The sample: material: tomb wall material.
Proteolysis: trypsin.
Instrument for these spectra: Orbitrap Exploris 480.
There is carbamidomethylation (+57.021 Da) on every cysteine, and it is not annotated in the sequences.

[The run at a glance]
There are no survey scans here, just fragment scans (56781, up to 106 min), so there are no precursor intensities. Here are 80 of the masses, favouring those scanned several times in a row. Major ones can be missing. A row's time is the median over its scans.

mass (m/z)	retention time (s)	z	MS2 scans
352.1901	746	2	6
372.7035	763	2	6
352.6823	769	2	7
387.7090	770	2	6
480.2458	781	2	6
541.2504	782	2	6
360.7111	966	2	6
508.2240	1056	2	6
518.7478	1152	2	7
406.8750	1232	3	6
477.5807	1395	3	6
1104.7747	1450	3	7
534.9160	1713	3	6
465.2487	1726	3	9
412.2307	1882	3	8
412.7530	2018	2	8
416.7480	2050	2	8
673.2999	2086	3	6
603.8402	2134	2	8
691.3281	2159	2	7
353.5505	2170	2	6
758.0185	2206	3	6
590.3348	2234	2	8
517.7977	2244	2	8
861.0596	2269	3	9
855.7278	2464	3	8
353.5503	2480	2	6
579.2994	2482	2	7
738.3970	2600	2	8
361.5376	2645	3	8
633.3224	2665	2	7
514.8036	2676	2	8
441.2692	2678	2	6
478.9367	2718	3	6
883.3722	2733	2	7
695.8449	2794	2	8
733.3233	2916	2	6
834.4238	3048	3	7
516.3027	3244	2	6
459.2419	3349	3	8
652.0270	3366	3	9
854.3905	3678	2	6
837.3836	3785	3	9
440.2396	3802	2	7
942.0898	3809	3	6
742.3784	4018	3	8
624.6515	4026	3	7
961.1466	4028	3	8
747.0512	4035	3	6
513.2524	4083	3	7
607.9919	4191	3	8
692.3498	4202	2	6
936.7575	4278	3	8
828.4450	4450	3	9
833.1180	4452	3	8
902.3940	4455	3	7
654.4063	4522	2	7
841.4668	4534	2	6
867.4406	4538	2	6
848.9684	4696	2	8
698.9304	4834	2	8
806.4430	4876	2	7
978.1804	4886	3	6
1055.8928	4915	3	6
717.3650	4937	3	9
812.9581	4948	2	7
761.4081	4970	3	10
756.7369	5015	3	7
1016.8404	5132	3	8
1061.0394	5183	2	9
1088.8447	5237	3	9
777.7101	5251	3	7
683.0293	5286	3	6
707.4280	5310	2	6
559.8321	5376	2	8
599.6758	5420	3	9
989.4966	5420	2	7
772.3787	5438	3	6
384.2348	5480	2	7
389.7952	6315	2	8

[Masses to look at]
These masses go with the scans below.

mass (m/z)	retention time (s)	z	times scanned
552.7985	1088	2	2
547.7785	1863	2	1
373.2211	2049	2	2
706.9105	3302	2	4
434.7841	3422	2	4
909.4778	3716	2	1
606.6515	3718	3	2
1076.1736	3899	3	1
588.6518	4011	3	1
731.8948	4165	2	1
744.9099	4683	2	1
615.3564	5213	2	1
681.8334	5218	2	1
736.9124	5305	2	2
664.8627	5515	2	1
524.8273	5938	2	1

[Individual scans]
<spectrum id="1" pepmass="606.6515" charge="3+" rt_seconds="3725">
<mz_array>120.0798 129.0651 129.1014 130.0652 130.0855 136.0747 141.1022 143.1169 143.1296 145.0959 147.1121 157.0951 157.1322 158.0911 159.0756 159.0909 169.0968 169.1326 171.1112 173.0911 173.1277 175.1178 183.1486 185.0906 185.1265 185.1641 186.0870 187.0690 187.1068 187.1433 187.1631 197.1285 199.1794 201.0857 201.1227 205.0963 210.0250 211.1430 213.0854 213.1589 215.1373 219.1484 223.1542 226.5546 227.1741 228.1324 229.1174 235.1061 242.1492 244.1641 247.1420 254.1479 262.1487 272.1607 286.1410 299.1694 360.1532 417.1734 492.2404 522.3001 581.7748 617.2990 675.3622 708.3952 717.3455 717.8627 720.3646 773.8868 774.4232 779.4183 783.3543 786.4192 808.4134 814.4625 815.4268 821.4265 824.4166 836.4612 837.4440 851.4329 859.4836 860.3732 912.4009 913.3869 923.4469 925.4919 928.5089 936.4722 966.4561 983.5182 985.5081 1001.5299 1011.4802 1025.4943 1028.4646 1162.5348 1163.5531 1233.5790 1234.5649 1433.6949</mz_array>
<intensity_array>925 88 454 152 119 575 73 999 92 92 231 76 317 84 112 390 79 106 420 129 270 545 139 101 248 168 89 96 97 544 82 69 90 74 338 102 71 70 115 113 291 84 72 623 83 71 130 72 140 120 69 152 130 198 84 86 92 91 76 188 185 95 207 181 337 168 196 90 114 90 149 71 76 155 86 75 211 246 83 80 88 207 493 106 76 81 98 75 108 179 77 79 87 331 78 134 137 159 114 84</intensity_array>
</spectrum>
ID: GITISIAHIEYQTESR (0.99)
Explained peaks: immonium Y at 136.0747 | a(2) at 143.1169 | y(1)-NH3 at 158.0911 | b(2) at 171.1112 | y(1) at 175.1178 | a(3) at 244.1641 | b(3)-H2O at 254.1479 | y(2) at 262.1487 | b(3) at 272.1607 | y(4) at 492.2404 | y(9)++ at 581.7748 | y(10)++ at 617.2990 | y(12)++ at 717.3455 | y(13)++ at 773.8868 | y(6) at 783.3543 | y(14)-H2O++ at 815.4268 | y(14)++ at 824.4166 | y(7) at 912.4009 | y(8) at 1025.4943 | y(9) at 1162.5348 | y(10) at 1233.5790 | y(12) at 1433.6949

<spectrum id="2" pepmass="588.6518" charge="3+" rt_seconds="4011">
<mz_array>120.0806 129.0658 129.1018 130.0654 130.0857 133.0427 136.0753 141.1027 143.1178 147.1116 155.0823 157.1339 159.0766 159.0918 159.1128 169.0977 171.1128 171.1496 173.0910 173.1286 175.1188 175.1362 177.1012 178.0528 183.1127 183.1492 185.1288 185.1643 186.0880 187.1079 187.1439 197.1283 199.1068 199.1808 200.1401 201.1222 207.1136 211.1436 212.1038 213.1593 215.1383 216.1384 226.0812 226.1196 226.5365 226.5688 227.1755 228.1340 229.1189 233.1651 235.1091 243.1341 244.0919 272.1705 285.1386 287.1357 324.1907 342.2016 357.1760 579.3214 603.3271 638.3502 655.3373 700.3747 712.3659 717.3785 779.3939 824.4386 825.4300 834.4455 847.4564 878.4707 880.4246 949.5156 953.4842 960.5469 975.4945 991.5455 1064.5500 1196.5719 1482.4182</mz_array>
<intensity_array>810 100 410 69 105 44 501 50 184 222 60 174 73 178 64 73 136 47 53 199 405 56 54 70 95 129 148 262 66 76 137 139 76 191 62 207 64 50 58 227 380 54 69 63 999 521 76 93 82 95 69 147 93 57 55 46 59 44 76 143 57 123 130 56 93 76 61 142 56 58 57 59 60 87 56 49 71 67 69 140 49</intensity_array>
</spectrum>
ID: EIVLLDQESVFESKK (0.99)
Explained peaks: immonium F at 120.0806 | y(1)-H2O at 129.1018 | y(1)-NH3 at 130.0857 | y(1) at 147.1116 | a(2) at 215.1383 | b(2) at 243.1341 | b(3)-H2O at 324.1907 | b(3) at 342.2016 | internal LDQ at 357.1760 | y(5) at 638.3502 | y(11)++ at 655.3373 | y(7) at 824.4386 | y(8) at 953.4842 | y(10) at 1196.5719

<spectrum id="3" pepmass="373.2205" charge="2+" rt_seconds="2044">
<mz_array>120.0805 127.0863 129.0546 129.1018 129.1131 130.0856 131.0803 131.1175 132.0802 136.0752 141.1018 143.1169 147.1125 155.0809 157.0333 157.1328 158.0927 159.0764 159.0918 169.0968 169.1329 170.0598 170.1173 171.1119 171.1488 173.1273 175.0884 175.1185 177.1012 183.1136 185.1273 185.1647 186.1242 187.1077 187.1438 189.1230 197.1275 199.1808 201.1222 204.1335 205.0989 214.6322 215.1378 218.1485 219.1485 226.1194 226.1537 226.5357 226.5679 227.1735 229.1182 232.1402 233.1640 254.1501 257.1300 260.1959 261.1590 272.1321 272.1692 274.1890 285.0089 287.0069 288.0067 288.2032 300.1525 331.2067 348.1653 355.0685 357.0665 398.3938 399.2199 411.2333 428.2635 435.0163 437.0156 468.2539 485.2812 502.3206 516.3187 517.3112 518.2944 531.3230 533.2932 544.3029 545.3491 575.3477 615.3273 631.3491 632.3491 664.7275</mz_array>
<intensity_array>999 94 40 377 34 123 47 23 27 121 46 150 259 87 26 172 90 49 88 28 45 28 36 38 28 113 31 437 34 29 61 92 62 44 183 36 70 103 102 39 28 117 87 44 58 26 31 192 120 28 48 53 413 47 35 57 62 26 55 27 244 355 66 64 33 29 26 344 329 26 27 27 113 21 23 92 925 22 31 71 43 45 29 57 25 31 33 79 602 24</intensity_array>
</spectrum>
ID: unidentified

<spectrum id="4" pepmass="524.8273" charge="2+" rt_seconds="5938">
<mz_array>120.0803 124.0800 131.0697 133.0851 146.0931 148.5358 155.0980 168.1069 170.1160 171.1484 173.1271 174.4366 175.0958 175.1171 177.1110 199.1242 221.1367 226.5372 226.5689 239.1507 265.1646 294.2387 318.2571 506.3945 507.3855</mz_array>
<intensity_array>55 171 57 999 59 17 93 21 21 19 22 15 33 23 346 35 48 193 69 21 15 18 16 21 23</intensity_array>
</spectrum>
ID: not identified

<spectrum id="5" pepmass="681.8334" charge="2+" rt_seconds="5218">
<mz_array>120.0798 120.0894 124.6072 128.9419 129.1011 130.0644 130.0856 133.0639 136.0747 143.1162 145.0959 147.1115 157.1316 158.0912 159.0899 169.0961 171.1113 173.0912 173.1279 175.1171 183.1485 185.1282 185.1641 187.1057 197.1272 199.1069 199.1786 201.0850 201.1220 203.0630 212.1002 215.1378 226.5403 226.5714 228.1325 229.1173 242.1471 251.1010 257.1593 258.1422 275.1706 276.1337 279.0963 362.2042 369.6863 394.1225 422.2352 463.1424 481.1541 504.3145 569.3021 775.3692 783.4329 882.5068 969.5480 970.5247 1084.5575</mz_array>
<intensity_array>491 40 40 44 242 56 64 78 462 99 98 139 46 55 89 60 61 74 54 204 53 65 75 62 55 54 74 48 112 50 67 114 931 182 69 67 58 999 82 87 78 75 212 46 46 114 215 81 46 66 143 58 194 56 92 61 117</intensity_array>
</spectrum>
ID: DYDAVTLYFQK (0.80)
Explained peaks: immonium F at 120.0798 | y(1)-H2O at 129.1011 | y(1)-NH3 at 130.0856 | immonium Y at 136.0747 | internal AV-CO at 143.1162 | y(1) at 147.1115 | internal AV at 171.1113 | internal VT-CO at 173.1279 | internal TL-H2O at 197.1272 | internal VT at 201.1220 | internal TL at 215.1378 | a(2) at 251.1010 | y(2)-H2O at 257.1593 | y(2)-NH3 at 258.1422 | y(2) at 275.1706 | internal FQ at 276.1337 | b(2) at 279.0963 | b(3) at 394.1225 | y(3) at 422.2352 | y(8) at 969.5480 | y(9) at 1084.5575

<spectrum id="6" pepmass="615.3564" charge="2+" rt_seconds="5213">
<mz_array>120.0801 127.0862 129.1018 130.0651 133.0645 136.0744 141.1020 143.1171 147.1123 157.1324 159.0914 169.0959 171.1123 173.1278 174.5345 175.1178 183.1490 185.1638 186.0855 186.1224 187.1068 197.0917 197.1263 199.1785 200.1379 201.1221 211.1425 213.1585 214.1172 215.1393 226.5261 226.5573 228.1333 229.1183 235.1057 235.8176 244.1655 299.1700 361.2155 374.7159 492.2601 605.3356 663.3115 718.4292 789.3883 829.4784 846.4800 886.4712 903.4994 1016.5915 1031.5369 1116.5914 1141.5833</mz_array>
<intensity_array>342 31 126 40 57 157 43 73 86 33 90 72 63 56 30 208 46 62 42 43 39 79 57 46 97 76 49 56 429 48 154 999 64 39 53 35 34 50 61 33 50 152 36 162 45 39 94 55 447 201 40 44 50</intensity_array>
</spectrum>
ID: VNIGQILMSVR (0.99)
Explained peaks: y(1) at 175.1178 | a(2) at 186.1224 | b(2)-NH3 at 197.0917 | b(2) at 214.1172 | internal IGQ at 299.1700 | y(3) at 361.2155 | y(4) at 492.2601 | y(5) at 605.3356 | y(6) at 718.4292 | y(7) at 846.4800 | y(8)-NH3 at 886.4712 | y(8) at 903.4994 | y(9) at 1016.5915

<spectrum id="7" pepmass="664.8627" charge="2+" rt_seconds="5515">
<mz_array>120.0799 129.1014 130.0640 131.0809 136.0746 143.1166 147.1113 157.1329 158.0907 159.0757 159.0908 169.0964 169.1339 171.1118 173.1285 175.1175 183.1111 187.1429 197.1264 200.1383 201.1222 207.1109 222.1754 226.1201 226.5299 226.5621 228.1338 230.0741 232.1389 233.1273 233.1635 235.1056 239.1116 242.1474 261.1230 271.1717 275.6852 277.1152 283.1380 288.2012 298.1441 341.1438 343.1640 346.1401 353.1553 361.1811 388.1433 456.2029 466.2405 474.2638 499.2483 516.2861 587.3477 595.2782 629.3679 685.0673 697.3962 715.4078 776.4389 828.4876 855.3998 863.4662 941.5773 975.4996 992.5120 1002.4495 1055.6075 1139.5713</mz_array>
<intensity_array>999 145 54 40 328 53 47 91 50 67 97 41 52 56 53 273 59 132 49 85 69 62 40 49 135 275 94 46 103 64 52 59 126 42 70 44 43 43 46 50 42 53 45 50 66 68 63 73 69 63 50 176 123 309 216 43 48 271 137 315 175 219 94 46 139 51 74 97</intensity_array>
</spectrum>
ID: TGDNLLQLLEGR (0.99)
Explained peaks: a(2) at 131.0809 | y(1)-NH3 at 158.0907 | b(2) at 159.0757 | y(1) at 175.1175 | y(2) at 232.1389 | y(3) at 361.1811 | b(4) at 388.1433 | y(4) at 474.2638 | y(5) at 587.3477 | y(6)-H2O at 697.3962 | y(6) at 715.4078 | y(7) at 828.4876 | y(8) at 941.5773 | y(9) at 1055.6075
Probable co-eluting peptide: THNLEPYFESFINNLR (3+), giving b(2) at 239.1116 | y(2) at 288.2012 | b(3) at 353.1553 | b(4) at 466.2405 | y(4) at 516.2861 | b(5) at 595.2782 | y(5) at 629.3679 | y(6) at 776.4389 | b(7) at 855.3998 | y(7) at 863.4662 | y(8) at 992.5120 | y(9) at 1139.5713

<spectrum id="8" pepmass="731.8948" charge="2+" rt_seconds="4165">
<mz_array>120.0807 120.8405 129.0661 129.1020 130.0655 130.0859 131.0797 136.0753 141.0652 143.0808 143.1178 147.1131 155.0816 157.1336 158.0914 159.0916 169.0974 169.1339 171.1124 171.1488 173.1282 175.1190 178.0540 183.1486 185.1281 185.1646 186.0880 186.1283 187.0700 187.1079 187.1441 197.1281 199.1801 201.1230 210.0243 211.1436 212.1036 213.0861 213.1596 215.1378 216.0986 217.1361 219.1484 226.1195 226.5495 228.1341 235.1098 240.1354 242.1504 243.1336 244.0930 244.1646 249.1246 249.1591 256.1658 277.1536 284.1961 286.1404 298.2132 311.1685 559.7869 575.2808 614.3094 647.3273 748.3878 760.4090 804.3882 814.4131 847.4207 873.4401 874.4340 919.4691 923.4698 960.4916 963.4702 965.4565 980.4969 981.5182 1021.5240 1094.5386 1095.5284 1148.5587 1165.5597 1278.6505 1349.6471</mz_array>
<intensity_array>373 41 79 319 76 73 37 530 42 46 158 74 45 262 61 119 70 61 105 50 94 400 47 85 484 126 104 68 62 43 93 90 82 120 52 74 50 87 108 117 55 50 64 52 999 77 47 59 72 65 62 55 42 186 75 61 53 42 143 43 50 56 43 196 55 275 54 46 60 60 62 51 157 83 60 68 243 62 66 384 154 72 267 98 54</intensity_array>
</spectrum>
ID: IALANGYIANTWR (0.99)
Explained peaks: immonium Y at 136.0753 | a(2) at 157.1336 | y(1)-NH3 at 158.0914 | immonium W at 159.0916 | y(1) at 175.1190 | b(2) at 185.1281 | internal ALA at 256.1658 | b(3) at 298.2132 | y(5) at 647.3273 | y(6) at 760.4090 | y(7) at 923.4698 | y(8)-NH3 at 963.4702 | y(8) at 980.4969 | y(9) at 1094.5386 | y(10)-NH3 at 1148.5587 | y(10) at 1165.5597 | y(11) at 1278.6505

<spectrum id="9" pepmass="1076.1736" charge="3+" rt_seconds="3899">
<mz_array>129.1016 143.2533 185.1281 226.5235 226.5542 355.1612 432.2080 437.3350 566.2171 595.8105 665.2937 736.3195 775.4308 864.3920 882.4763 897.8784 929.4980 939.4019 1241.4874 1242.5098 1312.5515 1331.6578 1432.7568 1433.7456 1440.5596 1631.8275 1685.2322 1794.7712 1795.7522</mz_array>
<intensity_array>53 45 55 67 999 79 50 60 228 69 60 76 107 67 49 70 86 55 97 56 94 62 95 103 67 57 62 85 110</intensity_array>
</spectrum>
ID: LALKGEYPGPYAATPEQQADFDQAVSCDGK (0.90)
Explained peaks: y(1)-H2O at 129.1016 | b(2) at 185.1281 | internal PEQ at 355.1612 | y(5) at 566.2171 | y(6) at 665.2937 | y(7) at 736.3195 | b(7) at 775.4308 | y(8) at 864.3920 | y(16)++ at 897.8784 | b(9) at 929.4980 | y(17)-H2O++ at 939.4019 | y(11) at 1241.4874 | y(12) at 1312.5515 | b(14) at 1432.7568 | y(16) at 1794.7712

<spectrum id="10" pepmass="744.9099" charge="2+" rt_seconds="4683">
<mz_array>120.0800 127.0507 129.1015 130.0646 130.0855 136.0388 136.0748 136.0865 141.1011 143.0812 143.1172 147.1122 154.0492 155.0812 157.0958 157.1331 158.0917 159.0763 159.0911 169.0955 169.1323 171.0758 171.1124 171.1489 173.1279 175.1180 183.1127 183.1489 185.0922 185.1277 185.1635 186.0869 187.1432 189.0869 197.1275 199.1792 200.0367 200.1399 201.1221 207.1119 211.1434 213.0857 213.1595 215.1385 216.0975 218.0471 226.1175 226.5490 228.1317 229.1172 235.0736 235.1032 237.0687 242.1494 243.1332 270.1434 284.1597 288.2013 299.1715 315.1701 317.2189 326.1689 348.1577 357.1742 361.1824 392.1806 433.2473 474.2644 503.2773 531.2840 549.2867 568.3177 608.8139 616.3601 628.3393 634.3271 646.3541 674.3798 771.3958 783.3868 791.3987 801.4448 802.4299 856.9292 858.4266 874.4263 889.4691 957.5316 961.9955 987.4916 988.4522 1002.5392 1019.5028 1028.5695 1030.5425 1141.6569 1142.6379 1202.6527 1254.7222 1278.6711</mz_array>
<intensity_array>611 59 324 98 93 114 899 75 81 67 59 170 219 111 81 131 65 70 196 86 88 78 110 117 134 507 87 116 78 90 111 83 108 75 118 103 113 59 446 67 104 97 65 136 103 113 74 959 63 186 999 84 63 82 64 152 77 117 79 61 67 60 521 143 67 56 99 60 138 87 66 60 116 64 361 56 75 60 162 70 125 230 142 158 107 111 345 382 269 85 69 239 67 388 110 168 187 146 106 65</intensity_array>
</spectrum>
ID: SM[Oxidation]ILAGVNALADAVK (0.99)
Explained peaks: y(1)-H2O at 129.1015 | y(1)-NH3 at 130.0855 | y(1) at 147.1122 | b(2)-CH4SO at 171.0758 | internal AGV at 228.1317 | b(2) at 235.0736 | internal LAG at 242.1494 | b(3)-CH4SO at 284.1597 | internal NAL at 299.1715 | y(3) at 317.2189 | b(3) at 348.1577 | internal ADAV at 357.1742 | y(5) at 503.2773 | y(6) at 616.3601 | y(8) at 801.4448 | y(10) at 957.5316 | y(11) at 1028.5695 | y(12) at 1141.6569 | y(13) at 1254.7222

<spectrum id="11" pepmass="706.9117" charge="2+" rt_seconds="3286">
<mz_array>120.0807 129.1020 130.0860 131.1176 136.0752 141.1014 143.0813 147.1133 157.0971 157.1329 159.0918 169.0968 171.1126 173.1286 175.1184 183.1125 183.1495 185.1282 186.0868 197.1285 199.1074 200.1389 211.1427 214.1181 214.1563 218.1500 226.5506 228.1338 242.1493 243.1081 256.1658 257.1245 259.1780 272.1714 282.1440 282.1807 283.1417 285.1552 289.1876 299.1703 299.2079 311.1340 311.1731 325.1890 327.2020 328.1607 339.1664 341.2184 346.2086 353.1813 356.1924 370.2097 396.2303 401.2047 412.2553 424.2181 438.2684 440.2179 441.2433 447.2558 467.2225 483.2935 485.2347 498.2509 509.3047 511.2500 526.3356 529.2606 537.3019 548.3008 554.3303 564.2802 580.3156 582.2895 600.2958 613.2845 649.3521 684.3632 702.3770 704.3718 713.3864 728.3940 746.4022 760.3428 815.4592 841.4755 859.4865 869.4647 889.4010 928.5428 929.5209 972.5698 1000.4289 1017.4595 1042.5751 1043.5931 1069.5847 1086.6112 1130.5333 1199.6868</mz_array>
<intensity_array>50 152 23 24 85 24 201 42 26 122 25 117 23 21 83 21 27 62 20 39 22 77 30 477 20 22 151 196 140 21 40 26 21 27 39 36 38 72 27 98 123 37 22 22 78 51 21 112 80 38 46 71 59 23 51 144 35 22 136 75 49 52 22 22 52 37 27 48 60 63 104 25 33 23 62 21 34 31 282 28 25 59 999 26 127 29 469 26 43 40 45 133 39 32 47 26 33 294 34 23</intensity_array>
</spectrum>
ID: AAAINIIPTTTGAAK (0.99)
Explained peaks: y(1)-H2O at 129.1020 | y(1)-NH3 at 130.0860 | b(2) at 143.0813 | y(1) at 147.1133 | internal AI-CO at 157.1329 | internal PT-CO at 171.1126 | internal IP-CO at 183.1495 | internal AI at 185.1282 | internal PT at 199.1074 | y(2)-H2O at 200.1389 | internal IP at 211.1427 | b(3) at 214.1181 | y(2) at 218.1500 | internal IN at 228.1338 | internal AAI at 256.1658 | y(3) at 289.1876 | internal AIN at 299.1703 | a(4) at 299.2079 | b(4) at 327.2020 | internal INI at 341.2184 | y(4) at 346.2086 | internal AAIN at 370.2097 | internal PTTT at 401.2047 | internal AINI at 412.2553 | b(5)-NH3 at 424.2181 | internal NIIP at 438.2684 | b(5) at 441.2433 | y(5) at 447.2558 | a(6) at 526.3356 | internal PTTTGA at 529.2606 | b(6)-NH3 at 537.3019 | y(6) at 548.3008 | b(6) at 554.3303 | y(7) at 649.3521 | y(8)-H2O at 728.3940 | y(8) at 746.4022 | y(9)-H2O at 841.4755 | y(9) at 859.4865 | y(10) at 972.5698 | y(11)-NH3 at 1069.5847 | y(11) at 1086.6112 | y(12) at 1199.6868
Probable co-eluting peptide: GVQLQEFDTYSK (2+), giving b(2) at 157.0971 | b(3) at 285.1552 | y(4) at 498.2509 | y(5) at 613.2845 | y(9) at 1130.5333

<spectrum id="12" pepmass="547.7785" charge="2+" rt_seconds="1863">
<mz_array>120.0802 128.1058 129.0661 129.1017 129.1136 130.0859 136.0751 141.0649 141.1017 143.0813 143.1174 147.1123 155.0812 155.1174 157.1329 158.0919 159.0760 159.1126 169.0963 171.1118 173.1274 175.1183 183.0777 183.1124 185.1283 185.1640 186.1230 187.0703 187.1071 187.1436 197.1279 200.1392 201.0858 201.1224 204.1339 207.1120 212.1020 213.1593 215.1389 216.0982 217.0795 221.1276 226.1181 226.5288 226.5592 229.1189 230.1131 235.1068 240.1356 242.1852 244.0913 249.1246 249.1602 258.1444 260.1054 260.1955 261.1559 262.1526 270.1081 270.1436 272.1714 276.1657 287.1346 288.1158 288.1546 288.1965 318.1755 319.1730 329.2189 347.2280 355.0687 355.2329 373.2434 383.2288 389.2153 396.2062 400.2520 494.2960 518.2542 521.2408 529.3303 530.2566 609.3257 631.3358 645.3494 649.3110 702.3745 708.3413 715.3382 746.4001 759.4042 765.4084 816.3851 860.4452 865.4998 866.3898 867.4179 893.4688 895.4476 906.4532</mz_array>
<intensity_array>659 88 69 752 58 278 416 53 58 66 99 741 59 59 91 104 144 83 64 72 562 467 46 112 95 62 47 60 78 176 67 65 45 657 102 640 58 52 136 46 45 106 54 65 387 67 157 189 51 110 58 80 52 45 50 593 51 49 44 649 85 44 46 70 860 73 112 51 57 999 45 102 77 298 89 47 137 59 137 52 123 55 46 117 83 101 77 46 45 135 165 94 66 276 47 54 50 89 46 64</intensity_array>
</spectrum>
ID: SFTGAIEAGGGK (0.99)
Explained peaks: immonium F at 120.0802 | y(1)-H2O at 129.1017 | y(1)-NH3 at 130.0859 | y(1) at 147.1123 | y(2)-H2O at 186.1230 | y(2)-NH3 at 187.1071 | y(2) at 204.1339 | a(2) at 207.1120 | internal TGA-H2O at 212.1020 | internal TGA at 230.1131 | b(2) at 235.1068 | y(3) at 261.1559 | y(4) at 318.1755 | y(5) at 389.2153 | y(6) at 518.2542 | y(7) at 631.3358 | y(8) at 702.3745 | y(9) at 759.4042 | b(9)-H2O at 816.3851 | y(10) at 860.4452

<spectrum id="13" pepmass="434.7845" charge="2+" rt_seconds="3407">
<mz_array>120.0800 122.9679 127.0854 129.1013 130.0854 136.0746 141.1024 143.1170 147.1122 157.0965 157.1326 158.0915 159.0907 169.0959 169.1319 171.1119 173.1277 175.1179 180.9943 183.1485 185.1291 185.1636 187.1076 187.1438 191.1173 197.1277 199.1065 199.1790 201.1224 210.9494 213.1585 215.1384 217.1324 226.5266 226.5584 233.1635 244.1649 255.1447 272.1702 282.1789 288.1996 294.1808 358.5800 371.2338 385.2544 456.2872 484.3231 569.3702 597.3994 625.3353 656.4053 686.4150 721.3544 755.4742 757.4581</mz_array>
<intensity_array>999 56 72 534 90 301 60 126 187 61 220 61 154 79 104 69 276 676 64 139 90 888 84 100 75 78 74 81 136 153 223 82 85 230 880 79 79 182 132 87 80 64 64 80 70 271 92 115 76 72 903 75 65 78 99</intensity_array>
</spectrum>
ID: LVSIALPR (0.98)
Explained peaks: y(1)-NH3 at 158.0915 | y(1) at 175.1179 | a(2) at 185.1636 | b(2) at 213.1585 | y(2)-NH3 at 255.1447 | y(2) at 272.1702 | b(3)-H2O at 282.1789 | y(3) at 385.2544 | y(4) at 456.2872 | y(5) at 569.3702 | b(6) at 597.3994 | y(6) at 656.4053 | y(7) at 755.4742

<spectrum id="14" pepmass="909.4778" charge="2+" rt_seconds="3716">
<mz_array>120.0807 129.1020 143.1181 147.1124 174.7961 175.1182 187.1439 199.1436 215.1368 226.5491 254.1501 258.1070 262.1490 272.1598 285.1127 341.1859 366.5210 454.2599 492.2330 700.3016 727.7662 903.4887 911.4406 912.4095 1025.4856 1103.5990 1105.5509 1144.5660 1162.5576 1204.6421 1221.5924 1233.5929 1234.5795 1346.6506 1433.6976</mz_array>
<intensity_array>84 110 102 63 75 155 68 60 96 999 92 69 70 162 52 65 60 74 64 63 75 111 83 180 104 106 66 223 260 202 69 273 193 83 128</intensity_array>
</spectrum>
The same neutral mass as scan 1, at another charge and at about the same time. The peaks in common include scan 1's y(1), y(2), y(4), y(7), y(8), y(9), y(10) and y(12).
ID: GITISIAHIEYQTESR (0.99)
Explained peaks: a(2) at 143.1181 | y(1) at 175.1182 | b(3)-H2O at 254.1501 | y(2) at 262.1490 | b(3) at 272.1598 | b(5)-H2O at 454.2599 | y(4) at 492.2330 | y(7) at 912.4095 | y(8) at 1025.4856 | y(9) at 1162.5576 | y(10) at 1233.5929 | y(11) at 1346.6506 | y(12) at 1433.6976

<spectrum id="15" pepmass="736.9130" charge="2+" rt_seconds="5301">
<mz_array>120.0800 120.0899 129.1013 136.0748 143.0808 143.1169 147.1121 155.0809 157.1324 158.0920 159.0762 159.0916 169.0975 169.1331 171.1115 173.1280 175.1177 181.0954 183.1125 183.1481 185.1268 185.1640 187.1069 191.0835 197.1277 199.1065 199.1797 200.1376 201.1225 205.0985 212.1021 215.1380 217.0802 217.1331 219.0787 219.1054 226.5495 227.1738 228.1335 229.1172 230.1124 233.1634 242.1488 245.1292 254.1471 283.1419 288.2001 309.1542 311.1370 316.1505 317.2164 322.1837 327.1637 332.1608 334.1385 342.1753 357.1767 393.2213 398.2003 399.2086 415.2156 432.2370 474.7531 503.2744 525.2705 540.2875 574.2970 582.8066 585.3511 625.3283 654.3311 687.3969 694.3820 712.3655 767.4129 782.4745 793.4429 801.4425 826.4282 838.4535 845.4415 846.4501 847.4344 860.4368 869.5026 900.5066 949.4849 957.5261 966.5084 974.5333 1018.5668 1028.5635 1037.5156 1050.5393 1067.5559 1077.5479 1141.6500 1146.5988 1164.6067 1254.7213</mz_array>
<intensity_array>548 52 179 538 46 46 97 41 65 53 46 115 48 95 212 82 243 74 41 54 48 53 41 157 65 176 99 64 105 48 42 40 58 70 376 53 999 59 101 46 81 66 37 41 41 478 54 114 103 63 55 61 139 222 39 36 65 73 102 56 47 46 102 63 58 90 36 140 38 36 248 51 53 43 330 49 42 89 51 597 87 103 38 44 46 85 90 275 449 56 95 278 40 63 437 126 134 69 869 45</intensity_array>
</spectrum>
Against scan 10, this peptide measures about 15.99 Da lighter. Shared peaks include that scan's y(1), y(3), y(5), y(8), y(10), y(11), y(12) and y(13). Shifted by that mass: scan 10's b(2) to 219.0787, b(3) to 332.1608.
ID: SMILAGVNALADAVK (0.99)
Explained peaks: y(1)-H2O at 129.1013 | y(1) at 147.1121 | a(2) at 191.0835 | b(2) at 219.0787 | y(3) at 317.2164 | b(3) at 332.1608 | y(4)-NH3 at 415.2156 | y(4) at 432.2370 | y(5) at 503.2744 | y(7) at 687.3969 | y(8) at 801.4425 | y(9) at 900.5066 | y(10) at 957.5261 | y(11) at 1028.5635 | y(12) at 1141.6500 | y(13) at 1254.7213
Probable co-eluting peptide: YFPTQALNFAFR (2+), giving y(1) at 175.1177 | b(2) at 311.1370 | y(2) at 322.1837 | y(3) at 393.2213 | y(4) at 540.2875 | y(5) at 654.3311 | y(6) at 767.4129 | y(7) at 838.4535 | y(8) at 966.5084 | y(9) at 1067.5559 | y(10) at 1164.6067

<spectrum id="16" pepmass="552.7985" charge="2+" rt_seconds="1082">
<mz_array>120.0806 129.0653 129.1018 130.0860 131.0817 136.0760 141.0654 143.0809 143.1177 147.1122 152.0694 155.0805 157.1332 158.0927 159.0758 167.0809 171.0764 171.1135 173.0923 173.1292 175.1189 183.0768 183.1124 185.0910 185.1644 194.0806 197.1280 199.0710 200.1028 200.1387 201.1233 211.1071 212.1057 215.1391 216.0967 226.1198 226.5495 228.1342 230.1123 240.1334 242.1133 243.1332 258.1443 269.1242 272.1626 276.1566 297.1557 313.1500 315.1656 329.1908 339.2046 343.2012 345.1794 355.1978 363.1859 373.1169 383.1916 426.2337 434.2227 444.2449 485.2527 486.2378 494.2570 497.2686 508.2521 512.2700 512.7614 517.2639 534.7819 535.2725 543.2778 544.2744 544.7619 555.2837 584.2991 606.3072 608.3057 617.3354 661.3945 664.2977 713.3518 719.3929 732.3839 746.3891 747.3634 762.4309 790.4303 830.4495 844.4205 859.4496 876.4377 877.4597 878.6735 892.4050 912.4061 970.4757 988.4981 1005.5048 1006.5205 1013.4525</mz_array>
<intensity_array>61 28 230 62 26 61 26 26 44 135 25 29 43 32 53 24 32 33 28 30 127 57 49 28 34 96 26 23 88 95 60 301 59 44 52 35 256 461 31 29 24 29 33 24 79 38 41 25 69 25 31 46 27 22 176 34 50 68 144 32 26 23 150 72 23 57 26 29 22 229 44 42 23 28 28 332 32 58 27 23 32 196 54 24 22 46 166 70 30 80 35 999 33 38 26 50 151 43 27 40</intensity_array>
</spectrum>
ID: VQSALATASEK (0.99)
Explained peaks: y(1)-H2O at 129.1018 | y(1)-NH3 at 130.0860 | internal SA-CO at 131.0817 | internal SA-H2O at 141.0654 | y(1) at 147.1122 | internal AT-H2O at 155.0805 | internal SA at 159.0758 | internal AT at 173.0923 | a(2) at 200.1387 | b(2)-NH3 at 211.1071 | internal QS at 216.0967 | b(2) at 228.1342 | y(2)-H2O at 258.1443 | y(2) at 276.1566 | b(3)-H2O at 297.1557 | b(3) at 315.1656 | y(3)-H2O at 345.1794 | y(3) at 363.1859 | y(4) at 434.2227 | y(10)-H2O++ at 494.2570 | y(5)-H2O at 517.2639 | y(5) at 535.2725 | y(6) at 606.3072 | y(7) at 719.3929 | y(8) at 790.4303 | y(9)-H2O at 859.4496 | y(9) at 877.4597 | y(10)-NH3 at 988.4981

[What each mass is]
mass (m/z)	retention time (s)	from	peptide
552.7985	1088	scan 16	VQSALATASEK
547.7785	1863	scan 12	SFTGAIEAGGGK
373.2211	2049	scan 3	unknown
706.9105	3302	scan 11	AAAINIIPTTTGAAK
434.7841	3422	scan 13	LVSIALPR
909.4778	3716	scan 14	GITISIAHIEYQTESR
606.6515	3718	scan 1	GITISIAHIEYQTESR
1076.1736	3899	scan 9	LALKGEYPGPYAATPEQQADFDQAVSCDGK
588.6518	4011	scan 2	EIVLLDQESVFESKK
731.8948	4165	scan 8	IALANGYIANTWR
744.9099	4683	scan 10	SM[Oxidation]ILAGVNALADAVK
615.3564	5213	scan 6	VNIGQILMSVR
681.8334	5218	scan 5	DYDAVTLYFQK (uncertain)
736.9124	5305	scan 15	SMILAGVNALADAVK
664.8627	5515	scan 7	TGDNLLQLLEGR
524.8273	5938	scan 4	unknown